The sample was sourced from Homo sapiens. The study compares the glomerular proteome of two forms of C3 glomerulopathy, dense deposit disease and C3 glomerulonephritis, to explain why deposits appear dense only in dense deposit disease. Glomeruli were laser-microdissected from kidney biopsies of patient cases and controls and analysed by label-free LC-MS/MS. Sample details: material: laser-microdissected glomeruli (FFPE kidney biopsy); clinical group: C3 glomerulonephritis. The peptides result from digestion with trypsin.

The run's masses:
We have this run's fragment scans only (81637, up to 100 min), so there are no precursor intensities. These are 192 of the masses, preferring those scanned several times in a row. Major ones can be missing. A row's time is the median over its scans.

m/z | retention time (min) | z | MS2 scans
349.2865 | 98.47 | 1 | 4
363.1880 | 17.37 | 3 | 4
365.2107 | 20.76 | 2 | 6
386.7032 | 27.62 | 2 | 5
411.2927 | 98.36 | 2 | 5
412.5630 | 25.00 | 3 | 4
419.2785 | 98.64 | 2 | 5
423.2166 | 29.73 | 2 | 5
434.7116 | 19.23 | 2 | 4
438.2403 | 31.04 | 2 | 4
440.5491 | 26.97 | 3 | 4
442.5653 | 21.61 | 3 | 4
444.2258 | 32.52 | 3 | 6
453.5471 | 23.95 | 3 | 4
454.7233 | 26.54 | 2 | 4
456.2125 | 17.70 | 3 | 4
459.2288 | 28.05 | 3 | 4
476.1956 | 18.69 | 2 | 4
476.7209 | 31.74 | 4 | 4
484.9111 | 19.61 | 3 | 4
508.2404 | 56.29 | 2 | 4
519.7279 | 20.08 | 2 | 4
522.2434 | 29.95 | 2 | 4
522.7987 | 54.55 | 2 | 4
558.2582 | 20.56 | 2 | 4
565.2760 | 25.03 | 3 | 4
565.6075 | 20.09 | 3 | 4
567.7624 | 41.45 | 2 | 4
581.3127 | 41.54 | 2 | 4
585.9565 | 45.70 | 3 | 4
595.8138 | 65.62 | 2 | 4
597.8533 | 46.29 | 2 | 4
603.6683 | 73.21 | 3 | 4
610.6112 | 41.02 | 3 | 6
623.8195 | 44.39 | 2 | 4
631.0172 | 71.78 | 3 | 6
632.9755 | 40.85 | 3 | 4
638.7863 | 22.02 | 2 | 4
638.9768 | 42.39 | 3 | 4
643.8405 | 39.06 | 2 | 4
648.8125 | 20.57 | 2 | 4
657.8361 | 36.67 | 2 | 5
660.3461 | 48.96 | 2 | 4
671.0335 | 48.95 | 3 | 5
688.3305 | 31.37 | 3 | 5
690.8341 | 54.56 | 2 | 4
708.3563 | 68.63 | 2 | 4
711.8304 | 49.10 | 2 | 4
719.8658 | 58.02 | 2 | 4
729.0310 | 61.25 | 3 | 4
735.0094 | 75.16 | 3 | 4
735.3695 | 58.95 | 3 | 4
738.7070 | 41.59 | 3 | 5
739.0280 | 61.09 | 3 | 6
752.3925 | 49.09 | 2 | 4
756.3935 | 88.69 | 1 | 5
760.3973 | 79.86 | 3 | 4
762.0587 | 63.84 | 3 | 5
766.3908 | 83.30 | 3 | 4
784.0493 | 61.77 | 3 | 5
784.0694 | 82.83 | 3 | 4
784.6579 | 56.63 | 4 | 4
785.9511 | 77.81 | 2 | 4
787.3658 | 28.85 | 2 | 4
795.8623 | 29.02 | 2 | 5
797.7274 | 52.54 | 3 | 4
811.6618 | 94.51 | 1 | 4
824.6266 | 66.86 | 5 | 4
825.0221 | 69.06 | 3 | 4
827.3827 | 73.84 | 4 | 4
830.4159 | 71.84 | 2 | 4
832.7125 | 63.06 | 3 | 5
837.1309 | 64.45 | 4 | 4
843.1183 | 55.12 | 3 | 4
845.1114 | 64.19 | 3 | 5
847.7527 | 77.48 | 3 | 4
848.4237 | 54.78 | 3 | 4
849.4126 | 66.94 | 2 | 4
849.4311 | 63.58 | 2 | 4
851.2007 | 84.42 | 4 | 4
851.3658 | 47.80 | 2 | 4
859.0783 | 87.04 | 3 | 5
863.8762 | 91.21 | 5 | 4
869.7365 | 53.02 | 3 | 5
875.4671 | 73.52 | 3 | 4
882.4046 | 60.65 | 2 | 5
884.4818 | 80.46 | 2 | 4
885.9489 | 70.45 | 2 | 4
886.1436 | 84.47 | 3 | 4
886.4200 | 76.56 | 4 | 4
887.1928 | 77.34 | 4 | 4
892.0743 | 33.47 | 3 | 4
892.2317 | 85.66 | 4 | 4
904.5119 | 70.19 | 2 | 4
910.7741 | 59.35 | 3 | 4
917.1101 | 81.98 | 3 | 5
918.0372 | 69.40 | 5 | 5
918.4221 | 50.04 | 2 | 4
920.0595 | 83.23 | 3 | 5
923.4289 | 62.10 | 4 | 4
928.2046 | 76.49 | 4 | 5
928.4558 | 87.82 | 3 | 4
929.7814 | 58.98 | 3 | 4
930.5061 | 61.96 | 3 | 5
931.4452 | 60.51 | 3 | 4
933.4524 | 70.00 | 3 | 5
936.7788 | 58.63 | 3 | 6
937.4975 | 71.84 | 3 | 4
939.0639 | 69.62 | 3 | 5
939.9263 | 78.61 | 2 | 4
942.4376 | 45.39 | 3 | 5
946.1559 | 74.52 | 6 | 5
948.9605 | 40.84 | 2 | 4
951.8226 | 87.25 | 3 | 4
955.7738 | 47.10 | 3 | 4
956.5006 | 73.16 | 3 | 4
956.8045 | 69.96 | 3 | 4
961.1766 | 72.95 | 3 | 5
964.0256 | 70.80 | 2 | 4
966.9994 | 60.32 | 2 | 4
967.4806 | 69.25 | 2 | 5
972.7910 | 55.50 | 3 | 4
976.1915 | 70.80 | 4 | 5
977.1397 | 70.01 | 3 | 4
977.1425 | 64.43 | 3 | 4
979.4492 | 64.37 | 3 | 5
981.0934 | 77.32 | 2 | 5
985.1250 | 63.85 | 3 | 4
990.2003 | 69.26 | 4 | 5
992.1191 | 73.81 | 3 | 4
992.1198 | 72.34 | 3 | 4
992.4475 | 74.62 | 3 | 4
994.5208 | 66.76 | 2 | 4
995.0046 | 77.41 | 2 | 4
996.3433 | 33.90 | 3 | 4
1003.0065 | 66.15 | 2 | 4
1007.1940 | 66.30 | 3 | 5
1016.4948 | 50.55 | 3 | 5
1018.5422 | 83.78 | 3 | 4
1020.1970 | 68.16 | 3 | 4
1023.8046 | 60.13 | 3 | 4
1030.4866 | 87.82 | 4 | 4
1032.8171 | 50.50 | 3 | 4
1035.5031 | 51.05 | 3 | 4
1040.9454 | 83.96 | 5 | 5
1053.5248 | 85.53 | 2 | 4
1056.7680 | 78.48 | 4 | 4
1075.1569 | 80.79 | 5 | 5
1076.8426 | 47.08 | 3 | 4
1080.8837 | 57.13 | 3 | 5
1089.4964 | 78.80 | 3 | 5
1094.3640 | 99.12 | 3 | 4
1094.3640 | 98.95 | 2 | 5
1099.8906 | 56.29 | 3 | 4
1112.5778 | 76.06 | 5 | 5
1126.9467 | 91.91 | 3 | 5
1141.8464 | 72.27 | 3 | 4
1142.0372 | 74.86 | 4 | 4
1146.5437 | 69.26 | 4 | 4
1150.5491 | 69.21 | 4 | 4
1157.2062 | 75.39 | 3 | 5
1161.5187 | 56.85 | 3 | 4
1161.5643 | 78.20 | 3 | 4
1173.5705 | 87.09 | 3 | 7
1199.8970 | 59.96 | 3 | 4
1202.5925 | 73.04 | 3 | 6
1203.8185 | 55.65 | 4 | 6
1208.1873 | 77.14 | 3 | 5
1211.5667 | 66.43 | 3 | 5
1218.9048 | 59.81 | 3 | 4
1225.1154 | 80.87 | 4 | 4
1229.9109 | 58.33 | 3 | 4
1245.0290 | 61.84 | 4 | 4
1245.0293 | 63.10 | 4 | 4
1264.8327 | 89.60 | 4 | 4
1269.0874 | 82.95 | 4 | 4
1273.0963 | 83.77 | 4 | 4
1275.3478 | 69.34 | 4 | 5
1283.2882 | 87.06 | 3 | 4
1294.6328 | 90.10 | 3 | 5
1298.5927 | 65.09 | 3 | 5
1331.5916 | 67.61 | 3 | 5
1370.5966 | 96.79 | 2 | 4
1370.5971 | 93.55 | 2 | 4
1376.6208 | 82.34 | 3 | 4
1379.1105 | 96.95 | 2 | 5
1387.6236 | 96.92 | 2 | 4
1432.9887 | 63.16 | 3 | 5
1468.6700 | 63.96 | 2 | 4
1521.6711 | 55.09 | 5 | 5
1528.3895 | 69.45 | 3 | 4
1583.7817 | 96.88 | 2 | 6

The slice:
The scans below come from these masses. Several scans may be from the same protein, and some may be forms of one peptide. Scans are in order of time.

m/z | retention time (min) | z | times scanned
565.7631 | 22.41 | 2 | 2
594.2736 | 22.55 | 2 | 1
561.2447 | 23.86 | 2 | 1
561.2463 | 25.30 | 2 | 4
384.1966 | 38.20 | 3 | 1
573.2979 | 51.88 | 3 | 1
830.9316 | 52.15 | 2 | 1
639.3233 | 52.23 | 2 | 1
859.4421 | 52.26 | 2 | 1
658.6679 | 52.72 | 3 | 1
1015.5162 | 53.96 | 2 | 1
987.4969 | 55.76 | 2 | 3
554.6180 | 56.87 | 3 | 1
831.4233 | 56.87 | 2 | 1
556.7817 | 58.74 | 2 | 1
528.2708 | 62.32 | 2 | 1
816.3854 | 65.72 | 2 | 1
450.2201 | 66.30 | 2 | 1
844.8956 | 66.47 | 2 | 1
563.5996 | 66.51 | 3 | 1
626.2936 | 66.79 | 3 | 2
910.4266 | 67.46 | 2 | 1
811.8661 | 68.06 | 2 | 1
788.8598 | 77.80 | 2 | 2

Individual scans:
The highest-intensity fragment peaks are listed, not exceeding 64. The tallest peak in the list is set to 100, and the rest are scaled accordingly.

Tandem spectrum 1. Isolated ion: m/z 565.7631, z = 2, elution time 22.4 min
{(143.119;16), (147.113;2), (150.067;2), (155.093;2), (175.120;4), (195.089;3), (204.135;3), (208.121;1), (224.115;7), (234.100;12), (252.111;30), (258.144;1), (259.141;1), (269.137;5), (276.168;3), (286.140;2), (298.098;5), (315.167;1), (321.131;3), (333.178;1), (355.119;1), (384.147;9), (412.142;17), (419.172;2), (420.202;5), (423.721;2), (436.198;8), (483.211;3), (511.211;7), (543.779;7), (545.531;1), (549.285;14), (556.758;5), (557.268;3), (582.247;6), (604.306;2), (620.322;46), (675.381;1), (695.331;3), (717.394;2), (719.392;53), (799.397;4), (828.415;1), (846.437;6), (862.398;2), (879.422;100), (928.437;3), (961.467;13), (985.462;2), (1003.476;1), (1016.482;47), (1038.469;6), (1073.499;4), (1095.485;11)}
Suggested sequence: GGHC[+57.0215]VALC[+57.0215]TR
Probability correct: 99%
Alternatives: nothing close
Peaks accounted for: 175.12 = y1, 276.17 = y2, 436.20 = y3, 549.29 = y4, 620.32 = y5, 719.39 = y6, 879.42 = y7, 1016.48 = y8, 1073.50 = y9, 252.11 = b3, 412.14 = b4, 511.21 = b5, 582.25 = b6, 695.33 = b7, 259.14 = y2-NH3, 419.17 = y3-NH3, 862.40 = y7-NH3, 234.10 = b3-H2O, 224.12 = a3, 384.15 = a4, 556.76 = p-H2O++, 195.09 = internal GH, 298.10 = internal HC[+57.0215], 355.12 = internal GHC[+57.0215]

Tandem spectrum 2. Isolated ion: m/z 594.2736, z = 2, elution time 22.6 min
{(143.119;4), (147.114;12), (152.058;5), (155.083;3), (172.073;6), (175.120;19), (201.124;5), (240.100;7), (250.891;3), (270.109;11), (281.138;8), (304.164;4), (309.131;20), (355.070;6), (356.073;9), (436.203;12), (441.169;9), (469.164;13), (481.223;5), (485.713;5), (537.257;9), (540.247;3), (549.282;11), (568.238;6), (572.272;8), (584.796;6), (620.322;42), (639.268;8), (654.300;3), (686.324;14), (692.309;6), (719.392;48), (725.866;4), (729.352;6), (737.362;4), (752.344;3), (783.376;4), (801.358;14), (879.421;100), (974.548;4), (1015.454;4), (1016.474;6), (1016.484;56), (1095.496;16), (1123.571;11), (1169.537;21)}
Relative to scan 1, this peptide measures about 57.02 Da heavier. The peaks in common include scan 1's y1, y3, y4, y5, y6, y7 and y8. Moved by the same mass: that scan's b3 to 309.13, b4 to 469.16, b5 to 568.24, b6 to 639.27, b7 to 752.34.
Suggested sequence: [+57.0215]-GGHC[+57.0215]VALC[+57.0215]TR
Probability correct: 85%
Alternatives: nothing close
Peaks accounted for: 175.12 = y1, 436.20 = y3, 549.28 = y4, 620.32 = y5, 719.39 = y6, 879.42 = y7, 1016.47 = y8, 537.26 = y9++, 172.07 = b2, 309.13 = b3, 469.16 = b4, 568.24 = b5, 639.27 = b6, 752.34 = b7, 281.14 = a3, 441.17 = a4

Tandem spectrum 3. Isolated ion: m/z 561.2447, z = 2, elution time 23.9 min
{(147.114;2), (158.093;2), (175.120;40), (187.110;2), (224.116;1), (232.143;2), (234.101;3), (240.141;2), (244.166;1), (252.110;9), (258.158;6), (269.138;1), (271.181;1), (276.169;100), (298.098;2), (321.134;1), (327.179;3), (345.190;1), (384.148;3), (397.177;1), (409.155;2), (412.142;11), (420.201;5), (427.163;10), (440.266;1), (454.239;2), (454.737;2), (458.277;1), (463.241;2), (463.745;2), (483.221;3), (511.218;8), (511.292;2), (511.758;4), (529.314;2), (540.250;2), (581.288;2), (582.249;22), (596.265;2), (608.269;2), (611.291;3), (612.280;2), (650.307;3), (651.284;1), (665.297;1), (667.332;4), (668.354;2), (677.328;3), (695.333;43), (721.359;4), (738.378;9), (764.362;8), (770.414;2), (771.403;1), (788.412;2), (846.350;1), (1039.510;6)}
Compared with scan 1, this peptide measures about 9.04 Da lighter. The peaks in common include that scan's b3, b4, b6, b7, y1 and y2. Shifted by that mass: scan 1's y3 to 427.16, y4 to 540.25, y5 to 611.29.
Suggested sequence: GGHC[+57.0215]VALC[+47.9847]TR
Probability correct: 90%
Alternatives: nothing close
Peaks accounted for: 175.12 = y1, 276.17 = y2, 427.16 = y3, 540.25 = y4, 611.29 = y5, 252.11 = b3, 412.14 = b4, 582.25 = b6, 695.33 = b7, 158.09 = y1-NH3, 258.16 = y2-H2O, 409.16 = y3-H2O, 234.10 = b3-H2O, 677.33 = b7-H2O, 224.12 = a3, 384.15 = a4, 298.10 = internal HC[+57.0215]

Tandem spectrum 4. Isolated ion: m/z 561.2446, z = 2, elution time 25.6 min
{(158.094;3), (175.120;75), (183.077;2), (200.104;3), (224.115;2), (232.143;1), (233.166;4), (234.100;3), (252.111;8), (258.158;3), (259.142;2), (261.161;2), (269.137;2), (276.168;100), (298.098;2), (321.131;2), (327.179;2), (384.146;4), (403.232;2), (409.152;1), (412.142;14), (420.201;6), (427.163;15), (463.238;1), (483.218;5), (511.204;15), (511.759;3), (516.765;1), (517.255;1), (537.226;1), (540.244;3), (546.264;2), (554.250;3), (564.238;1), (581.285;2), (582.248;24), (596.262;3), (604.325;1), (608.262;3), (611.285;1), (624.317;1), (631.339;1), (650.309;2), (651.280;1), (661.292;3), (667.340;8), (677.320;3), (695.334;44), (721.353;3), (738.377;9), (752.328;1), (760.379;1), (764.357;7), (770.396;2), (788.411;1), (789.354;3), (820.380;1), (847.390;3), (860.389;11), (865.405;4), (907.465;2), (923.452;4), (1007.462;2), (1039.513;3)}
The same precursor as scan 3, but 2 min later. Recurring here: that scan's b4, b6, b7, y1, y2, y3, y4 and y5.
Suggested sequence: GGHC[+57.0215]VALC[+47.9847]TR
Probability correct: 90%
Alternatives: nothing close
Peaks accounted for: 175.12 = y1, 276.17 = y2, 427.16 = y3, 540.24 = y4, 611.29 = y5, 252.11 = b3, 412.14 = b4, 582.25 = b6, 695.33 = b7, 158.09 = y1-NH3, 258.16 = y2-H2O, 259.14 = y2-NH3, 409.15 = y3-H2O, 234.10 = b3-H2O, 564.24 = b6-H2O, 677.32 = b7-H2O, 224.12 = a3, 384.15 = a4, 554.25 = a6, 667.34 = a7, 298.10 = internal HC[+57.0215]

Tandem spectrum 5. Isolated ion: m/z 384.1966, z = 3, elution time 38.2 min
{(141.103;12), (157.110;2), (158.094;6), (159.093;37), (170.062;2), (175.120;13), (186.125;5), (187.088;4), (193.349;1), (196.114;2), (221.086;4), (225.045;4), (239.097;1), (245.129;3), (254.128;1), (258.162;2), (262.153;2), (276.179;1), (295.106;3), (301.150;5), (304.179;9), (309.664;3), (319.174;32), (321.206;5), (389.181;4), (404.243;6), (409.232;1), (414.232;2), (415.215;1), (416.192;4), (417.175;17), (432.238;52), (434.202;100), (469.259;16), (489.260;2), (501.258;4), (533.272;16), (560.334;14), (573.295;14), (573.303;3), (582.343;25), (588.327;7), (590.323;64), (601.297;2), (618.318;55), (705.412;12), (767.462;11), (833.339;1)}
Suggested sequence: RFQWVDGSR
Probability correct: 99%
Alternatives: nothing close
Peaks accounted for: 175.12 = y1, 262.15 = y2, 319.17 = y3, 434.20 = y4, 533.27 = y5, 304.18 = b2, 432.24 = b3, 618.32 = b4, 309.66 = b4++, 157.11 = y1-H2O, 158.09 = y1-NH3, 245.13 = y2-NH3, 416.19 = y4-H2O, 417.18 = y4-NH3, 414.23 = b3-H2O, 415.22 = b3-NH3, 601.30 = b4-NH3, 301.15 = b4-NH3++, 404.24 = a3, 590.32 = a4, 159.09 = immonium W

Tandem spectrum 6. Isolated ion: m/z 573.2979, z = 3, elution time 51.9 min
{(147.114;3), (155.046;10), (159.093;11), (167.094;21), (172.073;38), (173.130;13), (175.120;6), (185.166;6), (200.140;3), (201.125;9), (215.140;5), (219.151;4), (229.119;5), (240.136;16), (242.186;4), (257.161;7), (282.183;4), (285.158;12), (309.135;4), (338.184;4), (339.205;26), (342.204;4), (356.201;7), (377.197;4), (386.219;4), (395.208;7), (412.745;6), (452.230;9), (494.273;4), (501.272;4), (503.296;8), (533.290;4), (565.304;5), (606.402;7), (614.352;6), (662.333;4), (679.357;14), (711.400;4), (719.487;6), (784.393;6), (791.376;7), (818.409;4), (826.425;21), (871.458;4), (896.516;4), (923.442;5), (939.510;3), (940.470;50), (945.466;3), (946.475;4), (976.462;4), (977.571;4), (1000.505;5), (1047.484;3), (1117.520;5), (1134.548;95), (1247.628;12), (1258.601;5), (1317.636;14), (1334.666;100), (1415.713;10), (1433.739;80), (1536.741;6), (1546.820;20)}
Suggested sequence: GNLVSIH[+57.0215]NFNINYR
Probability correct: 90%
Alternatives: nothing close
Peaks accounted for: 175.12 = y1, 338.18 = y2, 452.23 = y3, 679.36 = y5, 826.43 = y6, 940.47 = y7, 1134.55 = y8, 1247.63 = y9, 1334.67 = y10, 1433.74 = y11, 1546.82 = y12, 172.07 = b2, 285.16 = b3, 662.33 = y5-NH3, 923.44 = y7-NH3, 1117.52 = y8-NH3, 1317.64 = y10-NH3, 155.05 = b2-NH3, 257.16 = a3, 173.13 = internal SI-CO, 201.13 = internal SI, 309.14 = internal H[+57.0215]N, 377.20 = internal SIH[+57.0215]-H2O, 395.21 = internal SIH[+57.0215], 494.27 = internal VSIH[+57.0215]

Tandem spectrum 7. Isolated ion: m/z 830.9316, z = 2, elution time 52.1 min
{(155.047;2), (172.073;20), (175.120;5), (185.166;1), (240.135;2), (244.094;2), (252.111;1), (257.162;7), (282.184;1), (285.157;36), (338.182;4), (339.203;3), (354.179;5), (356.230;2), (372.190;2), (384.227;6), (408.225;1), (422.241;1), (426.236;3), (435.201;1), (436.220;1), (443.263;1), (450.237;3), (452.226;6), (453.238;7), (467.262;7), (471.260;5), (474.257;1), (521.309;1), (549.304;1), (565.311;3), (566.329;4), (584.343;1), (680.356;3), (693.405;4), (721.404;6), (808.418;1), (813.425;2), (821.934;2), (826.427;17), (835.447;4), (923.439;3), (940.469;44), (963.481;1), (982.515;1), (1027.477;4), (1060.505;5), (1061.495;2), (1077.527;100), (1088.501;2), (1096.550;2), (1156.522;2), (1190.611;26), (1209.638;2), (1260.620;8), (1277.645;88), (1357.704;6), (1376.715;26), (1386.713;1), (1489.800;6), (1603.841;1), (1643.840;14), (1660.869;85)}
Against scan 6, this peptide measures about 57.02 Da lighter. Recurring here: that scan's b2, b3, y1, y2, y3, y6 and y7. Moved by the same mass: scan 6's y8 to 1077.53, y9 to 1190.61, y10 to 1277.65, y11 to 1376.72, y12 to 1489.80.
Suggested sequence: GNLVSIHNFNINYR
Probability correct: 99%
Alternatives: nothing close
Peaks accounted for: 175.12 = y1, 338.18 = y2, 452.23 = y3, 565.31 = y4, 826.43 = y6, 940.47 = y7, 1077.53 = y8, 1190.61 = y9, 1277.65 = y10, 1376.72 = y11, 1489.80 = y12, 1603.84 = y13, 172.07 = b2, 285.16 = b3, 384.23 = b4, 471.26 = b5, 584.34 = b6, 721.40 = b7, 835.45 = b8, 982.52 = b9, 1096.55 = b10, 1209.64 = b11, 435.20 = y3-NH3, 923.44 = y7-NH3, 1060.51 = y8-NH3, 1260.62 = y10-NH3, 155.05 = b2-NH3, 566.33 = b6-H2O, 257.16 = a3, 356.23 = a4, 443.26 = a5, 693.41 = a7, 821.93 = p-H2O++, 1660.87 = p, 252.11 = internal HN

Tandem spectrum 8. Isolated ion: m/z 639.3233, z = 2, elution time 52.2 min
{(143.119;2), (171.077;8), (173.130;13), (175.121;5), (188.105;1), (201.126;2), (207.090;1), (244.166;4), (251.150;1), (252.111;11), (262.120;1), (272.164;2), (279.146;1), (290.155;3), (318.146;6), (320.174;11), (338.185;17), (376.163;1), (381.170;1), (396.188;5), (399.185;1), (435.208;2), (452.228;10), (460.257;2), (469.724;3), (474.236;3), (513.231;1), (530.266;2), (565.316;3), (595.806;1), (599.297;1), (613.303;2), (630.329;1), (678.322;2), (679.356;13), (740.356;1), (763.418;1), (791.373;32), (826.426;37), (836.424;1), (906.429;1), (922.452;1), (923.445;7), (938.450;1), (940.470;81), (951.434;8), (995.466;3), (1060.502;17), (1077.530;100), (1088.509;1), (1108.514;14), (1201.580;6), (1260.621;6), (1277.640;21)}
Compared with scan 7, the neutral mass is about 383.22 Da lighter. Shared peaks include that scan's y1, y4 and y8. Shifted by that mass: that scan's b6 to 201.13 (b2 here), b7 to 338.19 (b3 here), b8 to 452.23 (b4 here), b9 to 599.30 (b5 here), b11 to 826.43 (b7 here).
Suggested sequence: SIHNFNINYR
Probability correct: 99%
Alternatives: nothing close
Peaks accounted for: 175.12 = y1, 565.32 = y4, 679.36 = y5, 1077.53 = y8, 595.81 = y9++, 201.13 = b2, 338.19 = b3, 452.23 = b4, 599.30 = b5, 826.43 = b7, 940.47 = b8, 1060.50 = y8-NH3, 320.17 = b3-H2O, 922.45 = b8-H2O, 923.45 = b8-NH3, 173.13 = a2, 1277.64 = p, 251.15 = internal IH, 252.11 = internal HN, 262.12 = internal NF, 376.16 = internal NFN

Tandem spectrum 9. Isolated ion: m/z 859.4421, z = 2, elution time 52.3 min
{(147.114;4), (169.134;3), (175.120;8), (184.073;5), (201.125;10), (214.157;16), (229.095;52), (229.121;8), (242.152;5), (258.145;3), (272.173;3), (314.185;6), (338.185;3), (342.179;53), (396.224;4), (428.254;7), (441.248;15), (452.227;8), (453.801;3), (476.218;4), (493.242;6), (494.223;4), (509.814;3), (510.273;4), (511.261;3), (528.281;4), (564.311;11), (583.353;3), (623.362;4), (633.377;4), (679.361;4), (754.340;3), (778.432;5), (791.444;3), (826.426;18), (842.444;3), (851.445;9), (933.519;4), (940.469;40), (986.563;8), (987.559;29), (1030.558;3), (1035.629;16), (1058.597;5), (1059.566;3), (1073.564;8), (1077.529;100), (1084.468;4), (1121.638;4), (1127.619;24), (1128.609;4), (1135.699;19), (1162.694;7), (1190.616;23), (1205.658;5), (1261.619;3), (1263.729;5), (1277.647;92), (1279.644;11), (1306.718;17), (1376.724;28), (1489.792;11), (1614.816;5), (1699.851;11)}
The same neutral mass as scan 6, in a different charge state and at about the same time. A modification may sit on another residue here, which would move the fragments between the two sites. The peaks in common include that scan's y1, y2, y3, y5, y6 and y7.
Suggested sequence: [+57.0215]-GNLVSIHNFNINYR
Probability correct: 75%
Alternatives: nothing close
Peaks accounted for: 175.12 = y1, 338.19 = y2, 452.23 = y3, 679.36 = y5, 826.43 = y6, 940.47 = y7, 1077.53 = y8, 1190.62 = y9, 1277.65 = y10, 1376.72 = y11, 1489.79 = y12, 229.10 = b2, 342.18 = b3, 441.25 = b4, 528.28 = b5, 778.43 = b7, 510.27 = b5-H2O, 623.36 = b6-H2O, 314.19 = a3, 201.13 = internal SI

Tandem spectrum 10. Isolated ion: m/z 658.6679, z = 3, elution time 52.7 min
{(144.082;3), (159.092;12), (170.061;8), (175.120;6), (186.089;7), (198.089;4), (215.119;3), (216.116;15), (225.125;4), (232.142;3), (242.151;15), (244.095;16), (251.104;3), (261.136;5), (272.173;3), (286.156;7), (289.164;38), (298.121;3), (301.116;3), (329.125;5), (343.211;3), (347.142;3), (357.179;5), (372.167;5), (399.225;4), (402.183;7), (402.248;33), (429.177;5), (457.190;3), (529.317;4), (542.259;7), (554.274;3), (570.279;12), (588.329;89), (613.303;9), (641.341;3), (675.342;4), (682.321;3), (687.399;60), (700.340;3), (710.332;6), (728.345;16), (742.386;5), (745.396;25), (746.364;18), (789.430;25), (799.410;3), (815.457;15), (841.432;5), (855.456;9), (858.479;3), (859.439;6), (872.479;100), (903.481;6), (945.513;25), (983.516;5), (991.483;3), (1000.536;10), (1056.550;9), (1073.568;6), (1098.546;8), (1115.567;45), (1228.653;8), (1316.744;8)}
Suggested sequence: IQC[+57.0215]SVSALN[+0.9840]QGQVWIGGR
Probability correct: 98%
Alternatives: nothing close
Peaks accounted for: 175.12 = y1, 232.14 = y2, 289.16 = y3, 402.25 = y4, 588.33 = y5, 687.40 = y6, 815.46 = y7, 872.48 = y8, 1000.54 = y9, 1115.57 = y10, 1228.65 = y11, 242.15 = b2, 402.18 = b3, 859.44 = b8, 286.16 = y5-NH3++, 855.46 = y8-NH3, 983.52 = y9-NH3, 1098.55 = y10-NH3, 225.13 = b2-NH3, 570.28 = b5-H2O, 728.35 = b7-H2O, 841.43 = b8-H2O, 186.09 = internal QG, 244.10 = internal N[+0.9840]Q, 301.12 = internal N[+0.9840]QG, 347.14 = internal C[+57.0215]SV, 357.18 = internal LN[+0.9840]Q, 429.18 = internal N[+0.9840]QGQ, 159.09 = immonium W

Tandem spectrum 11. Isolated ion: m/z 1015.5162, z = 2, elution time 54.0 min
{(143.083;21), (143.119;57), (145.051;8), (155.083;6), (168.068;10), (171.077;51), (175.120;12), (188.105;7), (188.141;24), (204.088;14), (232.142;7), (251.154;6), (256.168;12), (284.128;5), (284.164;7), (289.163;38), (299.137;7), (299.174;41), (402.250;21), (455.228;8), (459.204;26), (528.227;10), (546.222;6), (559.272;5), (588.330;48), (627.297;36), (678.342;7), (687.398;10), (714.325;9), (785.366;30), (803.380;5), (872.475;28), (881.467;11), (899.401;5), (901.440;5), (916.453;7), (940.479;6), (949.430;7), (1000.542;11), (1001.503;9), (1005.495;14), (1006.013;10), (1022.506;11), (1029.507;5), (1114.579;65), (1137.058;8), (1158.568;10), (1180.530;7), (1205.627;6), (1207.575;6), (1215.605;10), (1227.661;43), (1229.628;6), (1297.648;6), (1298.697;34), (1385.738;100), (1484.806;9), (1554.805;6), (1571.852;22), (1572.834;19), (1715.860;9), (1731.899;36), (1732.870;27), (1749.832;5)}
Compared with scan 10, the neutral mass is about 56.04 Da heavier. The peaks in common include scan 10's y1, y2, y3, y4, y5, y6, y8 and y9.
Suggested sequence: [+57.0215]-IQC[+57.0215]SVSALNQGQVWIGGR
Probability correct: 65%
Alternatives: nothing close
Peaks accounted for: 175.12 = y1, 232.14 = y2, 289.16 = y3, 402.25 = y4, 588.33 = y5, 687.40 = y6, 872.48 = y8, 1000.54 = y9, 1114.58 = y10, 1227.66 = y11, 1298.70 = y12, 1385.74 = y13, 1484.81 = y14, 1571.85 = y15, 1731.90 = y16, 299.17 = b2, 459.20 = b3, 803.38 = b7, 916.45 = b8, 1158.57 = b10, 1215.61 = b11, 1554.81 = y15-NH3, 528.23 = b4-H2O, 627.30 = b5-H2O, 714.33 = b6-H2O, 785.37 = b7-H2O, 143.12 = a1

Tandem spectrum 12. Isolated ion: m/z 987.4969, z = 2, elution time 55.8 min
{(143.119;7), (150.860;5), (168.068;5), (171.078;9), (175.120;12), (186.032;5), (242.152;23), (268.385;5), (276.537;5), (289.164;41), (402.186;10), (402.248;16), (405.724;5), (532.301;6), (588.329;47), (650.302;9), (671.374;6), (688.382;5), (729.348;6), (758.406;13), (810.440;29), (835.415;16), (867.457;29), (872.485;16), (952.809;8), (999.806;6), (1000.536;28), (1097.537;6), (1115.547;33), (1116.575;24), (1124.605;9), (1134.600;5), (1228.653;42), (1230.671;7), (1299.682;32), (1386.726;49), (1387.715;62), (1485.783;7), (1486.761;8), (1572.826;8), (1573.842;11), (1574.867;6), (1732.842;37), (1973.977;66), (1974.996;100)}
The same neutral mass as scan 10, in a different charge state, but 3 min later. The peaks in common include that scan's b3, y1, y3, y4, y5, y8, y9 and y11.
Suggested sequence: IQC[+57.0215]SVSALN[+0.9840]QGQVWIGGR
Probability correct: 95%
Alternatives: nothing close
Peaks accounted for: 175.12 = y1, 289.16 = y3, 402.25 = y4, 588.33 = y5, 872.49 = y8, 1000.54 = y9, 1228.65 = y11, 1299.68 = y12, 1386.73 = y13, 1485.78 = y14, 1572.83 = y15, 1732.84 = y16, 242.15 = b2, 402.19 = b3, 1573.84 = y15 isotope

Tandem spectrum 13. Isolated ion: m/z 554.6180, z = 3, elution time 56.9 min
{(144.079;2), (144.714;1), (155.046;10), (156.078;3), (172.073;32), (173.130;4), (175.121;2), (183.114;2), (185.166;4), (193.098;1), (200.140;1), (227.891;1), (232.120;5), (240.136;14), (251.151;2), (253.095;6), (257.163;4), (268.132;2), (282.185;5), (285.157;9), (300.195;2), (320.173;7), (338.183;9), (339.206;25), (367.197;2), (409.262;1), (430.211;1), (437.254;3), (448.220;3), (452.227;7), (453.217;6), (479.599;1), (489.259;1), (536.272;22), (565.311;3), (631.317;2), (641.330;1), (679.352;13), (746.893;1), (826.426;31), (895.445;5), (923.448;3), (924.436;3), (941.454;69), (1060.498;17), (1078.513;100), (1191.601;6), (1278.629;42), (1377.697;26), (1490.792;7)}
Compared with scan 7, the neutral mass is about 0.98 Da heavier. The peaks in common include scan 7's b2, b3, y1, y2, y3, y4 and y6. Moved by the same mass: scan 7's y7 to 941.45, y8 to 1078.51, y9 to 1191.60, y10 to 1278.63, y11 to 1377.70.
Suggested sequence: GNLVSIHN[+0.9840]FNINYR
Probability correct: 99%
Alternatives: nothing close
Peaks accounted for: 175.12 = y1, 338.18 = y2, 452.23 = y3, 565.31 = y4, 679.35 = y5, 826.43 = y6, 941.45 = y7, 1078.51 = y8, 1191.60 = y9, 1278.63 = y10, 1377.70 = y11, 1490.79 = y12, 172.07 = b2, 285.16 = b3, 320.17 = y2-H2O, 155.05 = b2-NH3, 268.13 = b3-NH3, 367.20 = b4-NH3, 144.08 = a2, 257.16 = a3, 251.15 = internal IH, 253.10 = internal HN[+0.9840], 282.19 = internal LVS-H2O, 300.20 = internal LVS, 437.25 = internal VSIH

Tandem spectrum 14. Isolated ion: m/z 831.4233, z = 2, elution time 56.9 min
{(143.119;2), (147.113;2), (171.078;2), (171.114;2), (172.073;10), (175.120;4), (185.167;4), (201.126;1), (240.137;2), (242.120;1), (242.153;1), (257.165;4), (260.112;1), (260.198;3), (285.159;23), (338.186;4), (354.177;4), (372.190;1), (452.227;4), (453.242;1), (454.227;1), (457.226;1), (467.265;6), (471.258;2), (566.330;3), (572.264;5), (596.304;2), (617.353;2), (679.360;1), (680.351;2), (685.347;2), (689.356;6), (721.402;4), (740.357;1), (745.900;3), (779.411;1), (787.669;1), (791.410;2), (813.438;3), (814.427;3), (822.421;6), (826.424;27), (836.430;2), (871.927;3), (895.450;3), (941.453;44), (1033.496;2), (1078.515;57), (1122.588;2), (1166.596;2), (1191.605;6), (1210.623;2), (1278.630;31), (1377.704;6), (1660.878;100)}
The same neutral mass as scan 13, in a different charge state and at about the same time. The peaks in common include scan 13's y3, y5, y6, y7, y8, y9, y10 and y11.
Suggested sequence: GNLVSIHN[+0.9840]FNINYR
Probability correct: 99%
Alternatives: nothing close
Peaks accounted for: 175.12 = y1, 338.19 = y2, 452.23 = y3, 679.36 = y5, 826.42 = y6, 941.45 = y7, 1078.52 = y8, 1191.61 = y9, 596.30 = y9++, 1278.63 = y10, 1377.70 = y11, 689.36 = y11++, 745.90 = y12++, 172.07 = b2, 285.16 = b3, 471.26 = b5, 721.40 = b7, 836.43 = b8, 1210.62 = b11, 680.35 = y11-H2O++, 453.24 = b5-H2O, 454.23 = b5-NH3, 566.33 = b6-H2O, 257.17 = a3, 822.42 = p-H2O++, 201.13 = internal SI

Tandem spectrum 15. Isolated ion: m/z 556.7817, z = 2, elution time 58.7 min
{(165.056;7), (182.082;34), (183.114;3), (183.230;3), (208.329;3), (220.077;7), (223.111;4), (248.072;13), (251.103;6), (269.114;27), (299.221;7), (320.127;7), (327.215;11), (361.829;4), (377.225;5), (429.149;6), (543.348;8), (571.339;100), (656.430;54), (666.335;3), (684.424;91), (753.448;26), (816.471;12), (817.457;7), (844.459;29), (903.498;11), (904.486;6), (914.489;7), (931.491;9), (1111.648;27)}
Suggested sequence: [+57.0215]-RLPFIC[+57.0215]SY
Probability correct: 70%
Alternatives: nothing close
Peaks accounted for: 182.08 = y1, 269.11 = y2, 429.15 = y3, 327.22 = b2, 571.34 = b4, 684.42 = b5, 844.46 = b6, 931.49 = b7, 251.10 = y2-H2O, 299.22 = a2, 543.35 = a4, 656.43 = a5, 903.50 = a7, 220.08 = internal C[+57.0215]S-CO, 248.07 = internal C[+57.0215]S

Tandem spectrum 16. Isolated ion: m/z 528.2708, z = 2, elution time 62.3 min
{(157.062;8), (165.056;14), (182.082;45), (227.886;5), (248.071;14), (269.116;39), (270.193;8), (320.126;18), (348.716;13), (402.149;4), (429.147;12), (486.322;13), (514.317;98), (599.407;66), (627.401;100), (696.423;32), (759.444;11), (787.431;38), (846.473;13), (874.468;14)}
Suggested sequence: RLPFIC[+57.0215]SY
Probability correct: 99%
Alternatives: nothing close
Peaks accounted for: 182.08 = y1, 269.12 = y2, 429.15 = y3, 270.19 = b2, 514.32 = b4, 627.40 = b5, 787.43 = b6, 874.47 = b7, 486.32 = a4, 599.41 = a5, 846.47 = a7, 248.07 = internal C[+57.0215]S

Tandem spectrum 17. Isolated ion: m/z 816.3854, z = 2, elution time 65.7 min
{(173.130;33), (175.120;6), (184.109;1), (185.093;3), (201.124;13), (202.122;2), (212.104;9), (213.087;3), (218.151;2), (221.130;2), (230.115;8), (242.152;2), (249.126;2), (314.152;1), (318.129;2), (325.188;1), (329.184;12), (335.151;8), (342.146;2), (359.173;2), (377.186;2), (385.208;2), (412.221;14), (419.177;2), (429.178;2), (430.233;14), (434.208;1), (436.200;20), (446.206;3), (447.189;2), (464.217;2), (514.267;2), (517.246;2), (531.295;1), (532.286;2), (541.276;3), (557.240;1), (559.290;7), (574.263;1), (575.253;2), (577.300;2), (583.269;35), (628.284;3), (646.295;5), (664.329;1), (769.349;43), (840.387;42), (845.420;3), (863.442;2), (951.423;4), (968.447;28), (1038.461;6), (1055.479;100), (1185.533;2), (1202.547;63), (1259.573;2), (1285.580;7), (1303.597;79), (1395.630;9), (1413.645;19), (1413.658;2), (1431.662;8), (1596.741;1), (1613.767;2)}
Suggested sequence: SLQTFSQAWFTC[+57.0215]R
Probability correct: 99%
Alternatives: nothing close
Peaks accounted for: 175.12 = y1, 335.15 = y2, 436.20 = y3, 583.27 = y4, 769.35 = y5, 840.39 = y6, 968.45 = y7, 1055.48 = y8, 1202.55 = y9, 1303.60 = y10, 1431.66 = y11, 201.12 = b2, 329.18 = b3, 430.23 = b4, 577.30 = b5, 664.33 = b6, 318.13 = y2-NH3, 419.18 = y3-NH3, 951.42 = y7-NH3, 1038.46 = y8-NH3, 1285.58 = y10-H2O, 1413.65 = y11-H2O, 412.22 = b4-H2O, 559.29 = b5-H2O, 845.42 = b8-H2O, 173.13 = a2, 202.12 = internal QT-CO, 212.10 = internal QT-H2O, 221.13 = internal TF-CO, 230.12 = internal QT, 242.15 = internal LQ, 249.13 = internal TF, 359.17 = internal QTF-H2O, 377.19 = internal QTF, 434.21 = internal FSQA, 464.22 = internal QTFS

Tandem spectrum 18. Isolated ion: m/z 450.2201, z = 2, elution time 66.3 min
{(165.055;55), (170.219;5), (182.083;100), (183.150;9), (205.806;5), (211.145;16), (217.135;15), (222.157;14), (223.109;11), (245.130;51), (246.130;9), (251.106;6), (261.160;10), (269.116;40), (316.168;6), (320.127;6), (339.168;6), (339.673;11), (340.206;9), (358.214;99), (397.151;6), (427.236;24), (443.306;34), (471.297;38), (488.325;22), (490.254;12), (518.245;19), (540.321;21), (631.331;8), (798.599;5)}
Relative to scan 16, the neutral mass is about 156.10 Da lighter. Recurring here: that scan's y1 and y2. Moved by the same mass: that scan's b4 to 358.21 (b3 here), b5 to 471.30 (b4 here), b6 to 631.33 (b5 here).
Suggested sequence: LPFIC[+57.0215]SY
Probability correct: 99%
Alternatives: nothing close
Peaks accounted for: 182.08 = y1, 269.12 = y2, 211.15 = b2, 358.21 = b3, 471.30 = b4, 631.33 = b5, 251.11 = y2-H2O, 340.21 = b3-H2O, 183.15 = a2, 443.31 = a4, 217.14 = internal PF-CO, 245.13 = internal PF, 261.16 = internal FI, 518.25 = internal PFIC[+57.0215]

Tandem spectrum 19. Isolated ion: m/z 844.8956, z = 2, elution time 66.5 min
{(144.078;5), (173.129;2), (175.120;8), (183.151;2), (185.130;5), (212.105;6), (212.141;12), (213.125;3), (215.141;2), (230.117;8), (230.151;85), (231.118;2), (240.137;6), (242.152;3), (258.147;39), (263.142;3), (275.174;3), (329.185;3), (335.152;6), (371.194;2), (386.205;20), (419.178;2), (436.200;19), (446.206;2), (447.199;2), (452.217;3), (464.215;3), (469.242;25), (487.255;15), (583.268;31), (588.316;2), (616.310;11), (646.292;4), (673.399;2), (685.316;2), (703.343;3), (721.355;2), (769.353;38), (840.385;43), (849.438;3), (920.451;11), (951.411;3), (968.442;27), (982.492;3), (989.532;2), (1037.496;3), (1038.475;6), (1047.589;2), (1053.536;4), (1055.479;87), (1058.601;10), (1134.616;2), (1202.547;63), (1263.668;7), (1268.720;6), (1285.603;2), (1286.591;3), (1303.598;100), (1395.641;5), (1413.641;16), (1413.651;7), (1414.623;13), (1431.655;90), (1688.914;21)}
Relative to scan 17, the neutral mass is about 57.02 Da heavier. Recurring here: that scan's y4, y5, y6, y7, y8, y9, y10 and y11. Shifted by that mass: scan 17's b2 to 258.15, b3 to 386.21, b4 to 487.26, b6 to 721.36.
Suggested sequence: [+57.0215]-SLQTFSQAWFTC[+57.0215]R
Probability correct: 70%
Alternatives: nothing close
Peaks accounted for: 175.12 = y1, 335.15 = y2, 436.20 = y3, 583.27 = y4, 769.35 = y5, 840.39 = y6, 968.44 = y7, 1055.48 = y8, 1202.55 = y9, 1303.60 = y10, 1431.66 = y11, 258.15 = b2, 386.21 = b3, 487.26 = b4, 721.36 = b6, 920.45 = b8, 419.18 = y3-NH3, 951.41 = y7-NH3, 1413.64 = y11-H2O, 1414.62 = y11-NH3, 240.14 = b2-H2O, 469.24 = b4-H2O, 616.31 = b5-H2O, 703.34 = b6-H2O, 230.15 = a2, 242.15 = internal LQ, 464.22 = internal QTFS

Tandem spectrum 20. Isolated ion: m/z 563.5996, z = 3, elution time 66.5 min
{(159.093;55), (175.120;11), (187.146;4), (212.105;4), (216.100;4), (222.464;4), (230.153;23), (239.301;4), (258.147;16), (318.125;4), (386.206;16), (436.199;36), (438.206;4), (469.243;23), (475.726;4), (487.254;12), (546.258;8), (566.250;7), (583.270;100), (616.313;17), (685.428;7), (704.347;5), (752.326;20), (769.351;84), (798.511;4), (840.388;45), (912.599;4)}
Compared with scan 17, this peptide measures about 57.02 Da heavier. The peaks in common include scan 17's y1, y3, y4, y5 and y6. Shifted by that mass: that scan's b2 to 258.15, b3 to 386.21, b4 to 487.25.
Suggested sequence: [+57.0215]-SLQTFSQAWFTC[+57.0215]R
Probability correct: 75%
Alternatives: nothing close
Peaks accounted for: 175.12 = y1, 436.20 = y3, 583.27 = y4, 769.35 = y5, 840.39 = y6, 258.15 = b2, 386.21 = b3, 487.25 = b4, 318.13 = y2-NH3, 752.33 = y5-NH3, 475.73 = y7-H2O++, 469.24 = b4-H2O, 616.31 = b5-H2O, 230.15 = a2, 216.10 = internal SQ, 159.09 = immonium W

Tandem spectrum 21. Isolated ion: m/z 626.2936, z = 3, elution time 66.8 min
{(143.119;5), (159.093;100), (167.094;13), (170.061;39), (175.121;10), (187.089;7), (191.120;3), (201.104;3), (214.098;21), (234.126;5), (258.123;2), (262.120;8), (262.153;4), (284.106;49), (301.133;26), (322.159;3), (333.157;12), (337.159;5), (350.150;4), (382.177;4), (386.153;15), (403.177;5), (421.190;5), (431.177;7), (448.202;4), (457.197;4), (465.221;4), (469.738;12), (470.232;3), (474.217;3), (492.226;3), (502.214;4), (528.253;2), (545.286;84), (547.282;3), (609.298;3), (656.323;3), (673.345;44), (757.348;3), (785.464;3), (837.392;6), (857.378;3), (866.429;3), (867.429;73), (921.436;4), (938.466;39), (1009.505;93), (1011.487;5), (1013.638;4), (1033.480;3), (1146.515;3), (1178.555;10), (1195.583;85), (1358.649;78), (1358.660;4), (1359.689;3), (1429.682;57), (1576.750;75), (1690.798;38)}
Suggested sequence: WNFAYWAAH[+57.0215]QPWSR
Probability correct: 90%
Alternatives: nothing close
Peaks accounted for: 175.12 = y1, 262.15 = y2, 545.29 = y4, 673.35 = y5, 867.43 = y6, 938.47 = y7, 469.74 = y7++, 1009.51 = y8, 1195.58 = y9, 1358.65 = y10, 1429.68 = y11, 1576.75 = y12, 1690.80 = y13, 301.13 = b2, 448.20 = b3, 656.32 = y5-NH3, 921.44 = y7-NH3, 1178.56 = y9-NH3, 837.39 = y13-NH3++, 284.11 = b2-NH3, 431.18 = b3-NH3, 502.21 = b4-NH3, 234.13 = internal NF-CO, 258.12 = internal WA, 262.12 = internal NF, 322.16 = internal YW-CO, 333.16 = internal NFA, 350.15 = internal YW, 382.18 = internal FAY, 421.19 = internal AYW, 465.22 = internal AAH[+57.0215]Q, 492.23 = internal AYWA, 159.09 = immonium W

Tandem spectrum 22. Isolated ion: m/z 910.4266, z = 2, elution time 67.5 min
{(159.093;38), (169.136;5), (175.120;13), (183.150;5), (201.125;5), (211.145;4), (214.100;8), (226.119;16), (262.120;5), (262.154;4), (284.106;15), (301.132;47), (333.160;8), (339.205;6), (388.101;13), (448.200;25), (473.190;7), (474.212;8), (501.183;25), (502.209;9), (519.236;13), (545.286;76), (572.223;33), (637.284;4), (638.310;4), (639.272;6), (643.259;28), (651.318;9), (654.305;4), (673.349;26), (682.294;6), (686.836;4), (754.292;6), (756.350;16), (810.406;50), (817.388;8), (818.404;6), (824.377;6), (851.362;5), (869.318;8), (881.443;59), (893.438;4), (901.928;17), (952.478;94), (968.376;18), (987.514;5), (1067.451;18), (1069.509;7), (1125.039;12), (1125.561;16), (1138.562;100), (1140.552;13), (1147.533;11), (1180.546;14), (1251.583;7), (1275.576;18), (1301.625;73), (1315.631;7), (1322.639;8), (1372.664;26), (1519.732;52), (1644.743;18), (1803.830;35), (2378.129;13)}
Compared with scan 21, the neutral mass is about 57.02 Da lighter. Shared peaks include scan 21's b2, b3, y1, y2, y4 and y5. Moved by the same mass: that scan's y6 to 810.41, y7 to 881.44, y8 to 952.48, y9 to 1138.56, y10 to 1301.63.
Suggested sequence: WNFAYWAAHQPWSR
Probability correct: 99%
Alternatives: nothing close
Peaks accounted for: 175.12 = y1, 262.15 = y2, 545.29 = y4, 673.35 = y5, 810.41 = y6, 881.44 = y7, 952.48 = y8, 1138.56 = y9, 1301.63 = y10, 651.32 = y10++, 1372.66 = y11, 686.84 = y11++, 1519.73 = y12, 817.39 = y13++, 301.13 = b2, 448.20 = b3, 519.24 = b4, 682.29 = b5, 1275.58 = b10, 284.11 = b2-NH3, 502.21 = b4-NH3, 851.36 = b6-NH3, 654.31 = a5, 901.93 = p-NH3++, 226.12 = internal QP, 262.12 = internal NF, 333.16 = internal NFA, 159.09 = immonium W

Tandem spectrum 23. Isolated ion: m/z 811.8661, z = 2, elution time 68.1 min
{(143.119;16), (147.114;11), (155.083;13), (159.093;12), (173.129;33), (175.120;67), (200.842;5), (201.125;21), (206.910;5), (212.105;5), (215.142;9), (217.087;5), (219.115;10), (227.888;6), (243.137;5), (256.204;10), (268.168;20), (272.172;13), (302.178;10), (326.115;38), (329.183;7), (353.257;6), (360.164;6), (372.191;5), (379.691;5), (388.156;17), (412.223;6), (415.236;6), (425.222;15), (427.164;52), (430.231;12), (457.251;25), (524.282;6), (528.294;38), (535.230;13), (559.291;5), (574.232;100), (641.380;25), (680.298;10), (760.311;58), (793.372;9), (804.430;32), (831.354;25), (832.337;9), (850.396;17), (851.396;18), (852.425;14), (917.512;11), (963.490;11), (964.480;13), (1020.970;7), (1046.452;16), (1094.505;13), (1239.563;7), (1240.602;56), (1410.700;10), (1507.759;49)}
Compared with scan 17, the neutral mass is about 9.04 Da lighter. Recurring here: that scan's b2, b3, b4 and y1. Moved by the same mass: that scan's y2 to 326.12, y3 to 427.16, y4 to 574.23, y5 to 760.31, y6 to 831.35.
Suggested sequence: SLQTFSQAWFTC[+47.9847]R
Probability correct: 90%
Alternatives: nothing close
Peaks accounted for: 175.12 = y1, 326.12 = y2, 427.16 = y3, 574.23 = y4, 760.31 = y5, 831.35 = y6, 1046.45 = y8, 201.13 = b2, 329.18 = b3, 430.23 = b4, 412.22 = b4-H2O, 559.29 = b5-H2O, 173.13 = a2, 159.09 = immonium W

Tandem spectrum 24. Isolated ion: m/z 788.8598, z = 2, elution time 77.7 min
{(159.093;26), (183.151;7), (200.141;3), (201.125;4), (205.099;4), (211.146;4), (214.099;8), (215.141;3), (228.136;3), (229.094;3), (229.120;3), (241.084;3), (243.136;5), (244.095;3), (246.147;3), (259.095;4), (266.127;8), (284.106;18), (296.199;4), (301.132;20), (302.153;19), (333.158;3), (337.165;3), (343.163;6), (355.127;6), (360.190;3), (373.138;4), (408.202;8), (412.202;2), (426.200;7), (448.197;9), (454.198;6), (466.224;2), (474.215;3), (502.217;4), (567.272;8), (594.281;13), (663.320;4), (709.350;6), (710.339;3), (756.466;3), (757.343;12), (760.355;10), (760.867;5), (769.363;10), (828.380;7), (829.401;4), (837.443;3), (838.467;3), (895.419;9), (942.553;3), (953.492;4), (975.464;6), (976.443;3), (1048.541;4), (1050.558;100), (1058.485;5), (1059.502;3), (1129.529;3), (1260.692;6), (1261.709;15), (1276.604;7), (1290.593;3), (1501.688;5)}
Compared with scan 22, this peptide measures about 243.13 Da lighter. Recurring here: scan 22's b2 and b3. Shifted by that mass: scan 22's y4 to 302.15 (y2 here), y6 to 567.27 (y4 here), y8 to 709.35 (y6 here), y9 to 895.42 (y7 here), y10 to 1058.49 (y8 here).
Suggested sequence: WNFAYWAAHQPW
Probability correct: 99%
Alternatives: nothing close
Peaks accounted for: 205.10 = y1, 302.15 = y2, 567.27 = y4, 709.35 = y6, 895.42 = y7, 1058.49 = y8, 1129.53 = y9, 1276.60 = y10, 301.13 = b2, 448.20 = b3, 412.20 = y3-H2O, 284.11 = b2-NH3, 502.22 = b4-NH3, 333.16 = internal NFA, 337.17 = internal AHQ, 408.20 = internal AAHQ, 466.22 = internal WAAH, 159.09 = immonium W

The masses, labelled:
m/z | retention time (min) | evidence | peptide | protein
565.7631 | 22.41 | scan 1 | GGHC[+57.0215]VALC[+57.0215]TR | PRG2
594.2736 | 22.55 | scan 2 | [+57.0215]-GGHC[+57.0215]VALC[+57.0215]TR | PRG2
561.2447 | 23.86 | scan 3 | GGHC[+57.0215]VALC[+47.9847]TR | PRG2
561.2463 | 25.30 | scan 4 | GGHC[+57.0215]VALC[+47.9847]TR | PRG2
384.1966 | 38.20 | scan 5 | RFQWVDGSR | PRG2
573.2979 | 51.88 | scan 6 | GNLVSIH[+57.0215]NFNINYR | PRG2
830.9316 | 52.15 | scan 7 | GNLVSIHNFNINYR | PRG2
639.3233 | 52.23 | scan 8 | SIHNFNINYR | PRG2
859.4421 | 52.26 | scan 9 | [+57.0215]-GNLVSIHNFNINYR (uncertain) | PRG2, if the peptide is right
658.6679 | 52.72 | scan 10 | IQC[+57.0215]SVSALN[+0.9840]QGQVWIGGR | PRG2
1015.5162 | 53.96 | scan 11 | [+57.0215]-IQC[+57.0215]SVSALNQGQVWIGGR (uncertain) | PRG2, if the peptide is right
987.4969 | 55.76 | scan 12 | IQC[+57.0215]SVSALN[+0.9840]QGQVWIGGR | PRG2
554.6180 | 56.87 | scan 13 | GNLVSIHN[+0.9840]FNINYR | PRG2
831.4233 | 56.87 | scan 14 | GNLVSIHN[+0.9840]FNINYR | PRG2
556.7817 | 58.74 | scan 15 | [+57.0215]-RLPFIC[+57.0215]SY (uncertain) | PRG2, if the peptide is right
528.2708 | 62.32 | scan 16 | RLPFIC[+57.0215]SY | PRG2
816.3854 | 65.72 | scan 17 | SLQTFSQAWFTC[+57.0215]R | PRG2
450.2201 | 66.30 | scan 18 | LPFIC[+57.0215]SY | PRG2
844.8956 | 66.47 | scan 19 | [+57.0215]-SLQTFSQAWFTC[+57.0215]R (uncertain) | PRG2, if the peptide is right
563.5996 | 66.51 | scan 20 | [+57.0215]-SLQTFSQAWFTC[+57.0215]R (uncertain) | PRG2, if the peptide is right
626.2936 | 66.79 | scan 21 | WNFAYWAAH[+57.0215]QPWSR | PRG2
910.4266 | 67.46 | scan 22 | WNFAYWAAHQPWSR | PRG2
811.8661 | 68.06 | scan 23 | SLQTFSQAWFTC[+47.9847]R | PRG2
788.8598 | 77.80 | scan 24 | WNFAYWAAHQPW | PRG2

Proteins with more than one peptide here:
- Scans 1, 2, 3, 4, 5, 6, 7, 8, 10, 12, 13, 14, 16, 17, 18, 21, 22, 23 and 24: 10 peptides of Bone marrow proteoglycan (PRG2, P13727). These scans cover residues 114-126, 131-162, 171-203 and 215-222 of its 222 residues. Scans 9, 11, 15, 19 and 20 may belong here too.